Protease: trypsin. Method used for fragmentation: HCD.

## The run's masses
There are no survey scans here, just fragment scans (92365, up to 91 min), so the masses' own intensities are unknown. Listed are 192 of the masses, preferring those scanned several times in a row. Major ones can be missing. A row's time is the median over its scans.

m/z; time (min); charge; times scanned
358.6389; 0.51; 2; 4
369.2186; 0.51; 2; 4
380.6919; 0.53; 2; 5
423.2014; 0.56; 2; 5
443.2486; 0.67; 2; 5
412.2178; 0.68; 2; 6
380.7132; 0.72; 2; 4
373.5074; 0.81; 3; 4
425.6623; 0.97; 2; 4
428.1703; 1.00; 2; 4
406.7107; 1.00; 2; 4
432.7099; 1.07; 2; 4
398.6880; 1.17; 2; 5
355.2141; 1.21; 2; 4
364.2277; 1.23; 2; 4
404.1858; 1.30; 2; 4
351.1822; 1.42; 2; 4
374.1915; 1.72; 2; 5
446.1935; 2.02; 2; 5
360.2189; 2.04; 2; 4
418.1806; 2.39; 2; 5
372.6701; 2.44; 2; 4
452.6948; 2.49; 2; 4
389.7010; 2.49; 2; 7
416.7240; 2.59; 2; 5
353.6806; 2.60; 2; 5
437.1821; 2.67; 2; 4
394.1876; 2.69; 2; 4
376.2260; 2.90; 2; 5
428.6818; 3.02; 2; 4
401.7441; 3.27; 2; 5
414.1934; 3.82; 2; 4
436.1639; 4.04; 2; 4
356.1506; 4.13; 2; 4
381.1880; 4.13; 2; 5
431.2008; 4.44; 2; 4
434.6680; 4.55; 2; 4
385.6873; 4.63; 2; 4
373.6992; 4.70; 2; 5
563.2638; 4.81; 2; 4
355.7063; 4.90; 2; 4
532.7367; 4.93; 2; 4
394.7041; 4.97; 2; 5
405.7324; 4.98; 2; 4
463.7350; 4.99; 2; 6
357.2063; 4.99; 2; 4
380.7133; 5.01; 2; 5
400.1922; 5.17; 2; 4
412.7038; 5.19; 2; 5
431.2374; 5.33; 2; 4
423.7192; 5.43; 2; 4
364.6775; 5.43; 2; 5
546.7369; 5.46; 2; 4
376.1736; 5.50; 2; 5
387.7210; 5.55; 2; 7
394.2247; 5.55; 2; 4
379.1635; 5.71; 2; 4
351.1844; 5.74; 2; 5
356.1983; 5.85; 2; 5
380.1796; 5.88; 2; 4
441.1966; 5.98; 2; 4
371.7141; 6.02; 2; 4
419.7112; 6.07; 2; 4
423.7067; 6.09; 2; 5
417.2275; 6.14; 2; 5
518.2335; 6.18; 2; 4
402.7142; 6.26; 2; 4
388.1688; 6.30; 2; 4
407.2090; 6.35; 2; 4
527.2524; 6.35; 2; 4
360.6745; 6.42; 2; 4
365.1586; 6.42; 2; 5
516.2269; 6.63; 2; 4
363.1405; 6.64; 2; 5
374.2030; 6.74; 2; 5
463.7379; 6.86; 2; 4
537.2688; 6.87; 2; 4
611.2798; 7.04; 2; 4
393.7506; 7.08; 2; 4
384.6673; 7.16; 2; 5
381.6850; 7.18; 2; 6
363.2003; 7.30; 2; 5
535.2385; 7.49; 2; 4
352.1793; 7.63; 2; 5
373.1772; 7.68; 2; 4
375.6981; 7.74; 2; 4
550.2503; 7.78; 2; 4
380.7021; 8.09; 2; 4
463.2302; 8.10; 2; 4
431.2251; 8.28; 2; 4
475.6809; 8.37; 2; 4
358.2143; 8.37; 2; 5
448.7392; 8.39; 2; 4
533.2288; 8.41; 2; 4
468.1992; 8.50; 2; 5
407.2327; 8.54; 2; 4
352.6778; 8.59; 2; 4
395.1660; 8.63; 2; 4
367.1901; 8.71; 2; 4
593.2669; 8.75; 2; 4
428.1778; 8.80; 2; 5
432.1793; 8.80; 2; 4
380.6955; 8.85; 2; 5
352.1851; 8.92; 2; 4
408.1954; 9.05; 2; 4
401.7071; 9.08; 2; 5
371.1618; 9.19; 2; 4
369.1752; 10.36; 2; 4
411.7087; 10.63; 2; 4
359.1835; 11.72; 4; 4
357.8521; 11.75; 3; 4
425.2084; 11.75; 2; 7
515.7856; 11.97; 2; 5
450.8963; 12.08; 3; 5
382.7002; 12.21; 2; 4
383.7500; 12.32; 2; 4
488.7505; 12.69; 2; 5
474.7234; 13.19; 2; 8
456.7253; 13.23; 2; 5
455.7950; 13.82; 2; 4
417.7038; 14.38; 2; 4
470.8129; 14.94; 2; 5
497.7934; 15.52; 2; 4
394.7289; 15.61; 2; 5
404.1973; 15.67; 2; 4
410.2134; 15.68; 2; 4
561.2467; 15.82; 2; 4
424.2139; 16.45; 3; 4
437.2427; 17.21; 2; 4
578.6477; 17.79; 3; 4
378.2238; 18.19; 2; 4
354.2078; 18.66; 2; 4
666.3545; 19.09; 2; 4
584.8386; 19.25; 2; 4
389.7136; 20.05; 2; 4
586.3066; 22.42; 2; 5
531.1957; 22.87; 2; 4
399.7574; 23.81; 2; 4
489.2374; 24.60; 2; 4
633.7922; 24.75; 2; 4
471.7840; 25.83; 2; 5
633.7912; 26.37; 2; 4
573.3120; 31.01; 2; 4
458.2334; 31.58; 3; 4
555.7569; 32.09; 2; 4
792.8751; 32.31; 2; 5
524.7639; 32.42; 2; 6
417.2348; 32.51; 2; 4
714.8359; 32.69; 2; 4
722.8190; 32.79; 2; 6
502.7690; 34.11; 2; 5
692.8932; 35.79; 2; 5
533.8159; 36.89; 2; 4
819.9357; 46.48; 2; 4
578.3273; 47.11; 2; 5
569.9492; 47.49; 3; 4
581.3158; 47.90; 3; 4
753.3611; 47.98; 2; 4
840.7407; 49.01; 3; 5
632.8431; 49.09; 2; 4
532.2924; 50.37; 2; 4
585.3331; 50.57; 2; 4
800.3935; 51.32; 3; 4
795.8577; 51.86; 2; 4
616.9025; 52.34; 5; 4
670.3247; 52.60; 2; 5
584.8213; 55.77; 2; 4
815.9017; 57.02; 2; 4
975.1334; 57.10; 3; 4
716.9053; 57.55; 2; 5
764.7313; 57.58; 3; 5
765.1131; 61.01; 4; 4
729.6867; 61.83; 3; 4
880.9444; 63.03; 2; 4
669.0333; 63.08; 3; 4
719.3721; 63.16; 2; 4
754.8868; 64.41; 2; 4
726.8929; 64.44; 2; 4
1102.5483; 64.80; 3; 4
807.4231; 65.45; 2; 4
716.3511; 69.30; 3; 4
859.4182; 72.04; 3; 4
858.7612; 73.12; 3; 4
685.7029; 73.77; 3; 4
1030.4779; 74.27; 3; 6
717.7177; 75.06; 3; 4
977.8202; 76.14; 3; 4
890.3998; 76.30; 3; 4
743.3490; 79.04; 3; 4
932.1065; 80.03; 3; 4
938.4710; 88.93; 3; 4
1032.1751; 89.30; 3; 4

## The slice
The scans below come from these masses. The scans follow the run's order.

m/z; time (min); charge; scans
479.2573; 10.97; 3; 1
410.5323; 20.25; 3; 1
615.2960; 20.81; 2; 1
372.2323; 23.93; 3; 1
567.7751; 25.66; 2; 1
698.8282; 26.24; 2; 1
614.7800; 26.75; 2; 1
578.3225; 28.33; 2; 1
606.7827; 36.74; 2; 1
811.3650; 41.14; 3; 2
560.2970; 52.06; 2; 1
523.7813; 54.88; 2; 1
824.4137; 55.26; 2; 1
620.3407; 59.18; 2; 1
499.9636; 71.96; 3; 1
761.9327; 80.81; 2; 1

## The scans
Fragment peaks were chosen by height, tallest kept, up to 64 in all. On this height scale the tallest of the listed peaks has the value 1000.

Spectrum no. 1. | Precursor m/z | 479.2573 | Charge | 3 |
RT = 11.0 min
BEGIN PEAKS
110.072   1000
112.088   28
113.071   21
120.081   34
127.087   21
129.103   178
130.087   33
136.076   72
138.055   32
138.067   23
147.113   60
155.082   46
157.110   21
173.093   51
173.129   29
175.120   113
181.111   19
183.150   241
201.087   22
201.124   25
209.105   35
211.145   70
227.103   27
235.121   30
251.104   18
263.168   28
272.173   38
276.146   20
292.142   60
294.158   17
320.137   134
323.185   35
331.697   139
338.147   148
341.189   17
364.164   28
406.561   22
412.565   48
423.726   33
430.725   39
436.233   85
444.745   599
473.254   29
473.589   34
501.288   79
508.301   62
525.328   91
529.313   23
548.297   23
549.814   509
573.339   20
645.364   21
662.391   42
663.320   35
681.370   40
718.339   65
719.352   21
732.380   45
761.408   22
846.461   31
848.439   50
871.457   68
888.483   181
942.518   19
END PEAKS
Assignment: EAHPIPEHPRPR
Certainty: high
Assigned peaks:
175.120 y1
272.173 y2
525.328 y4
263.168 y4++
662.391 y5
331.697 y5++
888.483 y7
444.745 y7++
501.288 y8++
549.814 y9++
412.565 y10+++
201.087 b2
338.147 b3
157.110 y1-H2O
508.301 y4-NH3
645.364 y5-NH3
323.185 y5-NH3++
871.457 y7-NH3
436.233 y7-NH3++
320.137 b3-H2O
173.093 a2
473.254 parent-H2O+++
181.111 internal-AH-CO
183.150 internal-PI-CO
209.105 internal-AH
211.145 internal-PI
227.103 internal-PE
235.121 internal-HP
364.164 internal-PEH
110.072 imm(H)
112.088 imm(R-NH3)
473.589 parent-H2O+++ iso1

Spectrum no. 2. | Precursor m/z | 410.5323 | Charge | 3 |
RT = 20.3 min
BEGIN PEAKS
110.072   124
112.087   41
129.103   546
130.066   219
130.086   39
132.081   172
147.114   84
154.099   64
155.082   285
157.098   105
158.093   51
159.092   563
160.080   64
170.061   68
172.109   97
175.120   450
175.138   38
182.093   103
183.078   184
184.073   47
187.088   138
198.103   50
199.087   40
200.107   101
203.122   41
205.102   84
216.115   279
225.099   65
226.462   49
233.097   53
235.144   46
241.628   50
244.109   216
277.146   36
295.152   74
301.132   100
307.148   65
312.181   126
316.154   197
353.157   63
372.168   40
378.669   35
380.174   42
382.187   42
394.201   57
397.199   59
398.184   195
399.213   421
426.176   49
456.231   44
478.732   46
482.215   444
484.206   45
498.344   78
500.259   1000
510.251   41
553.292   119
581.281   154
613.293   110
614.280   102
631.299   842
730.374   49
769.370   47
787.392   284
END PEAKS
Assignment: QAGWGVMTSHR
Certainty: high
Assigned peaks:
175.120 y1
312.181 y2
399.213 y3
500.259 y4
631.299 y5
316.154 y5++
730.374 y6
787.392 y7
394.201 y7++
200.107 b2
158.093 y1-NH3
295.152 y2-NH3
382.187 y3-NH3
241.628 y4-H2O++
613.293 y5-H2O
614.280 y5-NH3
307.148 y5-H2O++
769.370 y7-H2O
478.732 y8-NH3++
182.093 b2-H2O
183.078 b2-NH3
426.176 b4-NH3
482.215 b5-H2O
581.281 b6-H2O
172.109 a2
129.103 internal-GV-CO
157.098 internal-GV
205.102 internal-MT-CO
216.115 internal-GW-CO
225.099 internal-SH
233.097 internal-MT
244.109 internal-GW
301.132 internal-GWG
372.168 internal-AGWG
110.072 imm(H)
112.087 imm(R-NH3)
159.092 imm(W)

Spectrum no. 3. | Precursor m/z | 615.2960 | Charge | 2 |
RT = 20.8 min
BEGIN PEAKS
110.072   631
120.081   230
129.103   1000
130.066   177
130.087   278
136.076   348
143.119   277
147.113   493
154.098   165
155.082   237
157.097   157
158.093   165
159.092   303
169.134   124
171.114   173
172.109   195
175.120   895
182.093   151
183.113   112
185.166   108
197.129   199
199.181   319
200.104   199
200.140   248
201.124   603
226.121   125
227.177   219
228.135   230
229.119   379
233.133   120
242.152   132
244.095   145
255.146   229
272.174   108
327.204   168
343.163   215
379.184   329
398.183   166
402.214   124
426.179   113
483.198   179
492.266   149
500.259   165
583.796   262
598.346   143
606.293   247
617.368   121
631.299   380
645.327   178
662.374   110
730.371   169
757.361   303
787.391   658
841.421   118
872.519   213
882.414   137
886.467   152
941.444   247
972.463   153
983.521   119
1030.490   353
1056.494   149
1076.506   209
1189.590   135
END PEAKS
The same neutral mass as scan 2, at another charge. Shared peaks include scan 2's b2, y1, y4, y5, y6 and y7.
Assignment: QAGWGVMTSHR
Certainty: high
Assigned peaks:
175.120 y1
500.259 y4
631.299 y5
730.371 y6
787.391 y7
1030.490 y9
200.104 b2
158.093 y1-NH3
182.093 b2-H2O
426.179 b4-NH3
483.198 b5-NH3
172.109 a2
606.293 parent-H2O++
110.072 imm(H)
159.092 imm(W)

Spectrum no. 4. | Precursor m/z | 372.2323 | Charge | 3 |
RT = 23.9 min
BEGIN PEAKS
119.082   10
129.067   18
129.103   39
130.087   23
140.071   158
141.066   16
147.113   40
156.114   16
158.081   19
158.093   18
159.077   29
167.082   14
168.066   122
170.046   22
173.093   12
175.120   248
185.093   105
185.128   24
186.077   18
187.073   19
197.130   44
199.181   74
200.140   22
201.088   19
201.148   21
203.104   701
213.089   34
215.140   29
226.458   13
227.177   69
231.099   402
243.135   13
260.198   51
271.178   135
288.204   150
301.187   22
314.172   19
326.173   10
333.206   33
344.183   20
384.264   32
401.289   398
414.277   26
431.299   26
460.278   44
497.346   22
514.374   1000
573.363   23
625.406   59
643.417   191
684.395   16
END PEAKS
Assignment: KATLQLAEIK
Certainty: fairly high
Assigned peaks:
147.113 y1
260.198 y2
460.278 y4
573.363 y5
200.140 b2
301.187 b3
414.277 b4
129.103 y1-H2O
130.087 y1-NH3
684.395 y6-NH3

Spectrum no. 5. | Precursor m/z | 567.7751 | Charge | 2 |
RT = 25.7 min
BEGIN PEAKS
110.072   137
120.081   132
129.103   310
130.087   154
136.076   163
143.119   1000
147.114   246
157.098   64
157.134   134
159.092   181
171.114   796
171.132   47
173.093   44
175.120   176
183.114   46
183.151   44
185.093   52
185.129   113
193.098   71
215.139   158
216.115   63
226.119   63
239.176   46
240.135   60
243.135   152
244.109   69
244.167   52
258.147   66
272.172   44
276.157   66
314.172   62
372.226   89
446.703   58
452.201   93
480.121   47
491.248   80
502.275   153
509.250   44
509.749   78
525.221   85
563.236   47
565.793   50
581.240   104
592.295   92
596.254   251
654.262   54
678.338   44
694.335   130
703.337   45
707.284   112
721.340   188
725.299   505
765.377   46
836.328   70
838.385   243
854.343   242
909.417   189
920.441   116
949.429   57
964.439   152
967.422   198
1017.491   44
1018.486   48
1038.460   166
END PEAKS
Assignment: GLGWETNTEK
Certainty: high
Assigned peaks:
147.114 y1
276.157 y2
491.248 y4
592.295 y5
721.340 y6
964.439 y8
171.114 b2
129.103 y1-H2O
130.087 y1-NH3
258.147 y2-H2O
143.119 a2
159.092 imm(W)

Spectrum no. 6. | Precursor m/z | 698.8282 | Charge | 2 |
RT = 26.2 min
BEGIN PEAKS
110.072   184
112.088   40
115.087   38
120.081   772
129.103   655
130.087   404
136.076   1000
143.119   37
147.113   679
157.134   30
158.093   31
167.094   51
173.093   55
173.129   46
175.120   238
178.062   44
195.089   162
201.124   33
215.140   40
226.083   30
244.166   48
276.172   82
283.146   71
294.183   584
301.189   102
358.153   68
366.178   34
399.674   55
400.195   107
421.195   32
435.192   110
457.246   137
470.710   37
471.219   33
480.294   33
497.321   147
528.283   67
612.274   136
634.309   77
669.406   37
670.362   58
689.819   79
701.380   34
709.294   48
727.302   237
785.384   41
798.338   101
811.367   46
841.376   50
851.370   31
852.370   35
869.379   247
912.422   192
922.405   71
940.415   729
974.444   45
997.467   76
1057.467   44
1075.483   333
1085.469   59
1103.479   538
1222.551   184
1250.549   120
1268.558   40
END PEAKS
Assignment: ENRPDDAAAYFK
Certainty: high
Assigned peaks:
147.113 y1
294.183 y2
457.246 y3
528.283 y4
670.362 y6
785.384 y7
997.467 y9
634.309 y11++
400.195 b3
612.274 b5
727.302 b6
798.338 b7
399.674 b7++
869.379 b8
435.192 b8++
940.415 b9
470.710 b9++
1103.479 b10
1250.549 b11
129.103 y1-H2O
130.087 y1-NH3
276.172 y2-H2O
226.083 b2-H2O
709.294 b6-H2O
851.370 b8-H2O
922.405 b9-H2O
1085.469 b10-H2O
912.422 a9
1075.483 a10
1222.551 a11
689.819 parent-H2O++
112.088 imm(R-NH3)
120.081 imm(F)
136.076 imm(Y)

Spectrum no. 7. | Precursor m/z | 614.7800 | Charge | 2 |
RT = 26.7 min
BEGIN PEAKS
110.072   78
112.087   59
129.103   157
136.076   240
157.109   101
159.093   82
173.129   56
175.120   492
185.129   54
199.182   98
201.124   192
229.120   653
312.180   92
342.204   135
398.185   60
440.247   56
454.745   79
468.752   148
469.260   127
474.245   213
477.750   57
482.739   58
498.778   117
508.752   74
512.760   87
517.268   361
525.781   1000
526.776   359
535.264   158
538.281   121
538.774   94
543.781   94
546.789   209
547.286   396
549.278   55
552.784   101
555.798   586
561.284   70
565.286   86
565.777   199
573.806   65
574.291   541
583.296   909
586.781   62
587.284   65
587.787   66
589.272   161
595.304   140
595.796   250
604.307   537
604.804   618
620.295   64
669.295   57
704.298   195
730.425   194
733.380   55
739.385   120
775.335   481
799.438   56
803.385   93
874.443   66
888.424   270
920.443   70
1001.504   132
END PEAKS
Assignment: [Gln->pyro-Glu]-QAGWGVM[Oxidation]TSHR
Certainty: fairly high
Assigned peaks:
175.120 y1
312.180 y2
803.385 y7
157.109 y1-H2O
583.296 y5-CH4SO
739.385 y7-CH4SO
110.072 imm(H)
112.087 imm(R-NH3)
159.093 imm(W)

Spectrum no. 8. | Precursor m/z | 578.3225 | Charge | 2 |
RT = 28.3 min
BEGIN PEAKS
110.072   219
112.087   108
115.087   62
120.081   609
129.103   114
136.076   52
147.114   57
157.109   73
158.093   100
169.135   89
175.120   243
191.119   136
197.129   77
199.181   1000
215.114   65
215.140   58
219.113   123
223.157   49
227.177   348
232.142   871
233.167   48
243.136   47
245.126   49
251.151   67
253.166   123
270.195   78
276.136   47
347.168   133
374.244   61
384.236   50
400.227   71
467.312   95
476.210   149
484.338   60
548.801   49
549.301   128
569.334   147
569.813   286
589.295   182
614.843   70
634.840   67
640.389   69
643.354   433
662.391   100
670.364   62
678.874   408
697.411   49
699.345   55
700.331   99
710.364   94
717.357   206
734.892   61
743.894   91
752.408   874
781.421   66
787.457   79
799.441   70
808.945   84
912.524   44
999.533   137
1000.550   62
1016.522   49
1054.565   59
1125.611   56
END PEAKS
Assignment: RPNWLGGLSR
Certainty: fairly high
Assigned peaks:
175.120 y1
999.533 y9
781.421 b7
157.109 y1-H2O
158.093 y1-NH3
245.126 y2-NH3
569.813 parent-NH3++
112.087 imm(R-NH3)

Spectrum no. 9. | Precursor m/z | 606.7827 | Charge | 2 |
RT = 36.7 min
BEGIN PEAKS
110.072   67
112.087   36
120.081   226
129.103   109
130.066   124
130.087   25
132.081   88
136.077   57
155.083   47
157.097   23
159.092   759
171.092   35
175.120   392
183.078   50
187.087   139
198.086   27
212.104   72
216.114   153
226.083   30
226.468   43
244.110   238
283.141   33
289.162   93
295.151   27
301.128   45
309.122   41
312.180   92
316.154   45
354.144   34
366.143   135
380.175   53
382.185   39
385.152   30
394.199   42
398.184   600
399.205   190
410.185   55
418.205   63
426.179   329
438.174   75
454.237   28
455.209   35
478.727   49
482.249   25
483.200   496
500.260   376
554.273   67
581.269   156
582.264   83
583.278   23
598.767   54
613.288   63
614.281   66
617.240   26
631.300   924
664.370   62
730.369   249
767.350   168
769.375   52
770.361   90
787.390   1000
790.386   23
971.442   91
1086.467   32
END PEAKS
Compared with scan 7, the neutral mass is about 15.99 Da lighter. The peaks in common include that scan's y1 and y2. Shifted by that mass: scan 7's y7 to 787.390.
Assignment: [Gln->pyro-Glu]-QAGWGVMTSHR
Certainty: high
Assigned peaks:
175.120 y1
312.180 y2
500.260 y4
631.300 y5
316.154 y5++
730.369 y6
787.390 y7
394.199 y7++
183.078 b2
426.179 b4
483.200 b5
582.264 b6
295.151 y2-NH3
382.185 y3-NH3
482.249 y4-H2O
613.288 y5-H2O
769.375 y7-H2O
770.361 y7-NH3
478.727 y8-NH3++
155.083 a2
212.104 a3
398.184 a4
554.273 a6
129.103 internal-GV-CO
157.097 internal-GV
216.114 internal-GW-CO
244.110 internal-GW
301.128 internal-GWG
110.072 imm(H)
112.087 imm(R-NH3)
159.092 imm(W)

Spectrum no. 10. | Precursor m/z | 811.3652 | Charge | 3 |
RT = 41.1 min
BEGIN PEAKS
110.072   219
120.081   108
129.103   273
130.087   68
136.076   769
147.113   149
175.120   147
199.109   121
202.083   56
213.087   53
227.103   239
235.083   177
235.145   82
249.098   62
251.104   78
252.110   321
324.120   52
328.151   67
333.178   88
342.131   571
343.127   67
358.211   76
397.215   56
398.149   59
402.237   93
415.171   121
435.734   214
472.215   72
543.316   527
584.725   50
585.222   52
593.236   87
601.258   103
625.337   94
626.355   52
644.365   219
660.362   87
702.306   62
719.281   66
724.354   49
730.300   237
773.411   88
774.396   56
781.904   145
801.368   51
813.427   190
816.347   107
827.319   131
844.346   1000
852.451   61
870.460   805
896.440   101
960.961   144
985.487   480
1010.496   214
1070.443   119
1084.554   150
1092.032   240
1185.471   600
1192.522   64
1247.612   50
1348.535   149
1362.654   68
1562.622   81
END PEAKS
Assignment: REGEEENPEDYVDPETPLGEK
Certainty: high
Assigned peaks:
147.113 y1
333.178 y3
543.316 y5
644.365 y6
773.411 y7
870.460 y8
435.734 y8++
985.487 y9
1084.554 y10
1247.612 y11
1362.654 y12
472.215 b4
601.258 b5
730.300 b6
844.346 b7
1070.443 b9
1185.471 b10
593.236 b10++
1348.535 b11
1562.622 b13
129.103 y1-H2O
130.087 y1-NH3
626.355 y6-H2O
852.451 y8-H2O
827.319 b7-NH3
584.725 b10-NH3++
702.306 a6
816.347 a7
199.109 internal-TP
213.087 internal-DP
227.103 internal-PE
324.120 internal-PED-H2O
328.151 internal-PET
342.131 internal-PED
136.076 imm(Y)
585.222 b10-NH3++ iso1

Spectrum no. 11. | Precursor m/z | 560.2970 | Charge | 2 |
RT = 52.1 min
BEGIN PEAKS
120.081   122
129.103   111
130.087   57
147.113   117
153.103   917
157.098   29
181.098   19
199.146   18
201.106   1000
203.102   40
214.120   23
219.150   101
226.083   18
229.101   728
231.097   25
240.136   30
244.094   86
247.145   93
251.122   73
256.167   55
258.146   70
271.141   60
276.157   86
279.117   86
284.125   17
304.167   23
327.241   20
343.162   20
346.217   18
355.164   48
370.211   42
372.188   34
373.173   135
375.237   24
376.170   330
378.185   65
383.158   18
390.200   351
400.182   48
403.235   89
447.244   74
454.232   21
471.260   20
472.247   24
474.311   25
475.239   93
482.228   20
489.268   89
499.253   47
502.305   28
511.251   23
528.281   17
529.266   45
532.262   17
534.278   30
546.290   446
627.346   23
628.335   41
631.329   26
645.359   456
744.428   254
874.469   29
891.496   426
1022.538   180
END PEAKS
Assignment: PMFVVGVNEK
Certainty: high
Assigned peaks:
147.113 y1
276.157 y2
390.200 y3
489.268 y4
546.290 y5
645.359 y6
744.428 y7
891.496 y8
1022.538 y9
229.101 b2
376.170 b3
475.239 b4
631.329 b6
129.103 y1-H2O
130.087 y1-NH3
258.146 y2-H2O
372.188 y3-H2O
373.173 y3-NH3
471.260 y4-H2O
472.247 y4-NH3
528.281 y5-H2O
529.266 y5-NH3
627.346 y6-H2O
628.335 y6-NH3
874.469 y8-NH3
201.106 a2
447.244 a4
157.098 internal-VG
199.146 internal-VV
214.120 internal-VN
219.150 internal-FV-CO
226.083 internal-NE-H2O
244.094 internal-NE
247.145 internal-FV
251.122 internal-MF-CO
256.167 internal-VVG
271.141 internal-GVN
279.117 internal-MF
343.162 internal-VNE
370.211 internal-VGVN
378.185 internal-MFV
400.182 internal-GVNE
403.235 internal-FVVG
120.081 imm(F)

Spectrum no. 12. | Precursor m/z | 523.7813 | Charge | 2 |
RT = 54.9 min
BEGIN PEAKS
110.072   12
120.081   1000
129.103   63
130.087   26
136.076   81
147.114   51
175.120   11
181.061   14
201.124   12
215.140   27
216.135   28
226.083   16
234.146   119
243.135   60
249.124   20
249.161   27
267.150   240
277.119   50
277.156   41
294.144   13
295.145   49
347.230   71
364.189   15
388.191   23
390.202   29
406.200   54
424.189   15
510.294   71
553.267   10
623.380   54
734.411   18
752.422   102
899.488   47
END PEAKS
Assignment: FFEIYLSK
Certainty: high
Assigned peaks:
147.114 y1
234.146 y2
347.230 y3
510.294 y4
623.380 y5
752.422 y6
899.488 y7
295.145 b2
424.189 b3
129.103 y1-H2O
130.087 y1-NH3
216.135 y2-H2O
734.411 y6-H2O
267.150 a2
201.124 internal-LS
215.140 internal-EI-CO
243.135 internal-EI
249.124 internal-FE-CO
249.161 internal-IY-CO
277.119 internal-FE
277.156 internal-IY
364.189 internal-YLS
388.191 internal-EIY-H2O
390.202 internal-FEI
406.200 internal-EIY
553.267 internal-FEIY
120.081 imm(F)
136.076 imm(Y)

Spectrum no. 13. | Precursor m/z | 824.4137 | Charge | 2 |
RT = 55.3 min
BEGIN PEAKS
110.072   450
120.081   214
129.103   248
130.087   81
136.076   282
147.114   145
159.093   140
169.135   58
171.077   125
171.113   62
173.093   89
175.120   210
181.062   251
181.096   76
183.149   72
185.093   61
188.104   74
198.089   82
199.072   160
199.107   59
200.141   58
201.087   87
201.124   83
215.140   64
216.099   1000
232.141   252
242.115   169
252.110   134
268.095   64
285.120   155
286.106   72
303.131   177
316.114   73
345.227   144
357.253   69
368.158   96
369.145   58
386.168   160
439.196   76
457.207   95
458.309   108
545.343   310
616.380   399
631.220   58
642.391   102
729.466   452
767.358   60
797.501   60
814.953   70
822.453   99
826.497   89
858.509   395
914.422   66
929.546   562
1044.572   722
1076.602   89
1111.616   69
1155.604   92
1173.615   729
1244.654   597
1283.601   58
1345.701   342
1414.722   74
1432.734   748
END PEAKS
Assignment: SQSTAEDAELASLLGR
Certainty: high
Assigned peaks:
175.120 y1
232.141 y2
345.227 y3
458.309 y4
545.343 y5
616.380 y6
729.466 y7
858.509 y8
929.546 y9
1044.572 y10
1173.615 y11
1244.654 y12
1345.701 y13
1432.734 y14
216.099 b2
303.131 b3
1155.604 y11-H2O
1414.722 y14-H2O
198.089 b2-H2O
199.072 b2-NH3
285.120 b3-H2O
286.106 b3-NH3
386.168 b4-H2O
457.207 b5-H2O
188.104 a2
171.113 internal-LG
173.093 internal-TA
201.087 internal-AE
201.124 internal-SL
316.114 internal-AED

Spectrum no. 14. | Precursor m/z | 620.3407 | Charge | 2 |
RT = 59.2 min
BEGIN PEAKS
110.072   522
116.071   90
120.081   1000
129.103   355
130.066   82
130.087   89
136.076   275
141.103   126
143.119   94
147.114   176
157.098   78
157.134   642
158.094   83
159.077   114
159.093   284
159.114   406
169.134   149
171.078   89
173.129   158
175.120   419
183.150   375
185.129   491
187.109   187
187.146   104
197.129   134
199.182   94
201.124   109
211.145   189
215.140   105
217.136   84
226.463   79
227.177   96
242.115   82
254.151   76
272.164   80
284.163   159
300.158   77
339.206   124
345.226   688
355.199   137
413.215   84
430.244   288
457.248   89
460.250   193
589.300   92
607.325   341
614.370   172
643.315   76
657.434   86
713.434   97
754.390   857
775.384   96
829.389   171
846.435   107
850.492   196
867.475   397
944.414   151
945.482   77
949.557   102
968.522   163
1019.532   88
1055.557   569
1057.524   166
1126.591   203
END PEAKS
Assignment: LASTLFFDGIR
Certainty: low
Not ruled out: IASTLFFDGIR [low]
Assigned peaks (top candidate):
175.120 y1
345.226 y3
460.250 y4
607.325 y5
754.390 y6
867.475 y7
968.522 y8
1055.557 y9
1126.591 y10
185.129 b2
272.164 b3
158.094 y1-NH3
254.151 b3-H2O
355.199 b4-H2O
157.134 a2
159.077 internal-AS
187.146 internal-TL-CO
197.129 internal-TL-H2O
215.140 internal-TL
120.081 imm(F)

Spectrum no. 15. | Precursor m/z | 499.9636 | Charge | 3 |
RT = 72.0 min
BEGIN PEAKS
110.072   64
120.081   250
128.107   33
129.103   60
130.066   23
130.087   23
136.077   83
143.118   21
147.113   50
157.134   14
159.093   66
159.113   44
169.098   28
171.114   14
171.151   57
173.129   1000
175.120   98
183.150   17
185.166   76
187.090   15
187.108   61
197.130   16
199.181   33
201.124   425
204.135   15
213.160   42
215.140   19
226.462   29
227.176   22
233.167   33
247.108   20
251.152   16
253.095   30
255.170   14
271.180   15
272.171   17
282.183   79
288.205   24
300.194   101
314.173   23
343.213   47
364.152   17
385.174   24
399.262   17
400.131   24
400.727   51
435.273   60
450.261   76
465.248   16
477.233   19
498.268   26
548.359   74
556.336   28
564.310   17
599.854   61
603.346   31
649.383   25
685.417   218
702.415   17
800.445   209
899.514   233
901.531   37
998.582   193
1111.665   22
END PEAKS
Assignment: SLVSIVVDHIFLR
Certainty: high
Assigned peaks:
175.120 y1
288.205 y2
435.273 y3
548.359 y4
685.417 y5
343.213 y5++
800.445 y6
400.727 y6++
899.514 y7
450.261 y7++
998.582 y8
1111.665 y9
556.336 y9++
599.854 y10++
649.383 y11++
201.124 b2
300.194 b3
271.180 y2-NH3
282.183 b3-H2O
173.129 a2
159.113 internal-VS-CO
169.098 internal-VS-H2O
185.166 internal-LV-CO
187.108 internal-VS
213.160 internal-LV
251.152 internal-HI
253.095 internal-DH
314.173 internal-VVD
399.262 internal-VSIV
465.248 internal-VDHI
110.072 imm(H)
120.081 imm(F)

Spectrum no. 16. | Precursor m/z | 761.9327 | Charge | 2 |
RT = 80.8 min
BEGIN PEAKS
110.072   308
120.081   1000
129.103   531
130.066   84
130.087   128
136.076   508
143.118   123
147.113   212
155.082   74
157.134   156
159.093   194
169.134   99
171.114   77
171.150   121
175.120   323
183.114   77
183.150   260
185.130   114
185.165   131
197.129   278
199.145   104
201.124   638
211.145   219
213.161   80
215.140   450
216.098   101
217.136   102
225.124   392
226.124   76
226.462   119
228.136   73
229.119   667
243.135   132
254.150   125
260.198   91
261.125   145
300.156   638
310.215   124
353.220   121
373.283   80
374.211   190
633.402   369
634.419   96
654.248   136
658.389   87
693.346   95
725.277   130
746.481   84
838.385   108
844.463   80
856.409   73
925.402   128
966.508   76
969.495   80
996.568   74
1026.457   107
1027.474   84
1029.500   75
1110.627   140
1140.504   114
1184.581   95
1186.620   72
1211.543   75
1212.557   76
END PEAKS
Assignment: DLALNSYLPYIIK
Certainty: low
Not ruled out: DLALNSYLPYILK [low]
Assigned peaks (top candidate):
147.113 y1
260.198 y2
373.283 y3
633.402 y5
746.481 y6
1110.627 y9
229.119 b2
300.156 b3
129.103 y1-H2O
130.087 y1-NH3
201.124 a2
374.211 internal-YLP
136.076 imm(Y)

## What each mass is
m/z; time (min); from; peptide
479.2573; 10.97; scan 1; EAHPIPEHPRPR
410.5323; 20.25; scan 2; QAGWGVMTSHR
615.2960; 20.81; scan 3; QAGWGVMTSHR
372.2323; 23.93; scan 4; KATLQLAEIK
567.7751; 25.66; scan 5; GLGWETNTEK
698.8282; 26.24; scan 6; ENRPDDAAAYFK
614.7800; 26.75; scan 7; [Gln->pyro-Glu]-QAGWGVM[Oxidation]TSHR
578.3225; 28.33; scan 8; RPNWLGGLSR
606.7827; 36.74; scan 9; [Gln->pyro-Glu]-QAGWGVMTSHR
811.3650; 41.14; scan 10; REGEEENPEDYVDPETPLGEK
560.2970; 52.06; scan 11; PMFVVGVNEK
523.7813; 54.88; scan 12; FFEIYLSK
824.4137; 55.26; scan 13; SQSTAEDAELASLLGR
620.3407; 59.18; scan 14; LASTLFFDGIR (I or L uncertain)
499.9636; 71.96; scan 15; SLVSIVVDHIFLR
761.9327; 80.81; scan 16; DLALNSYLPYIIK (I or L uncertain)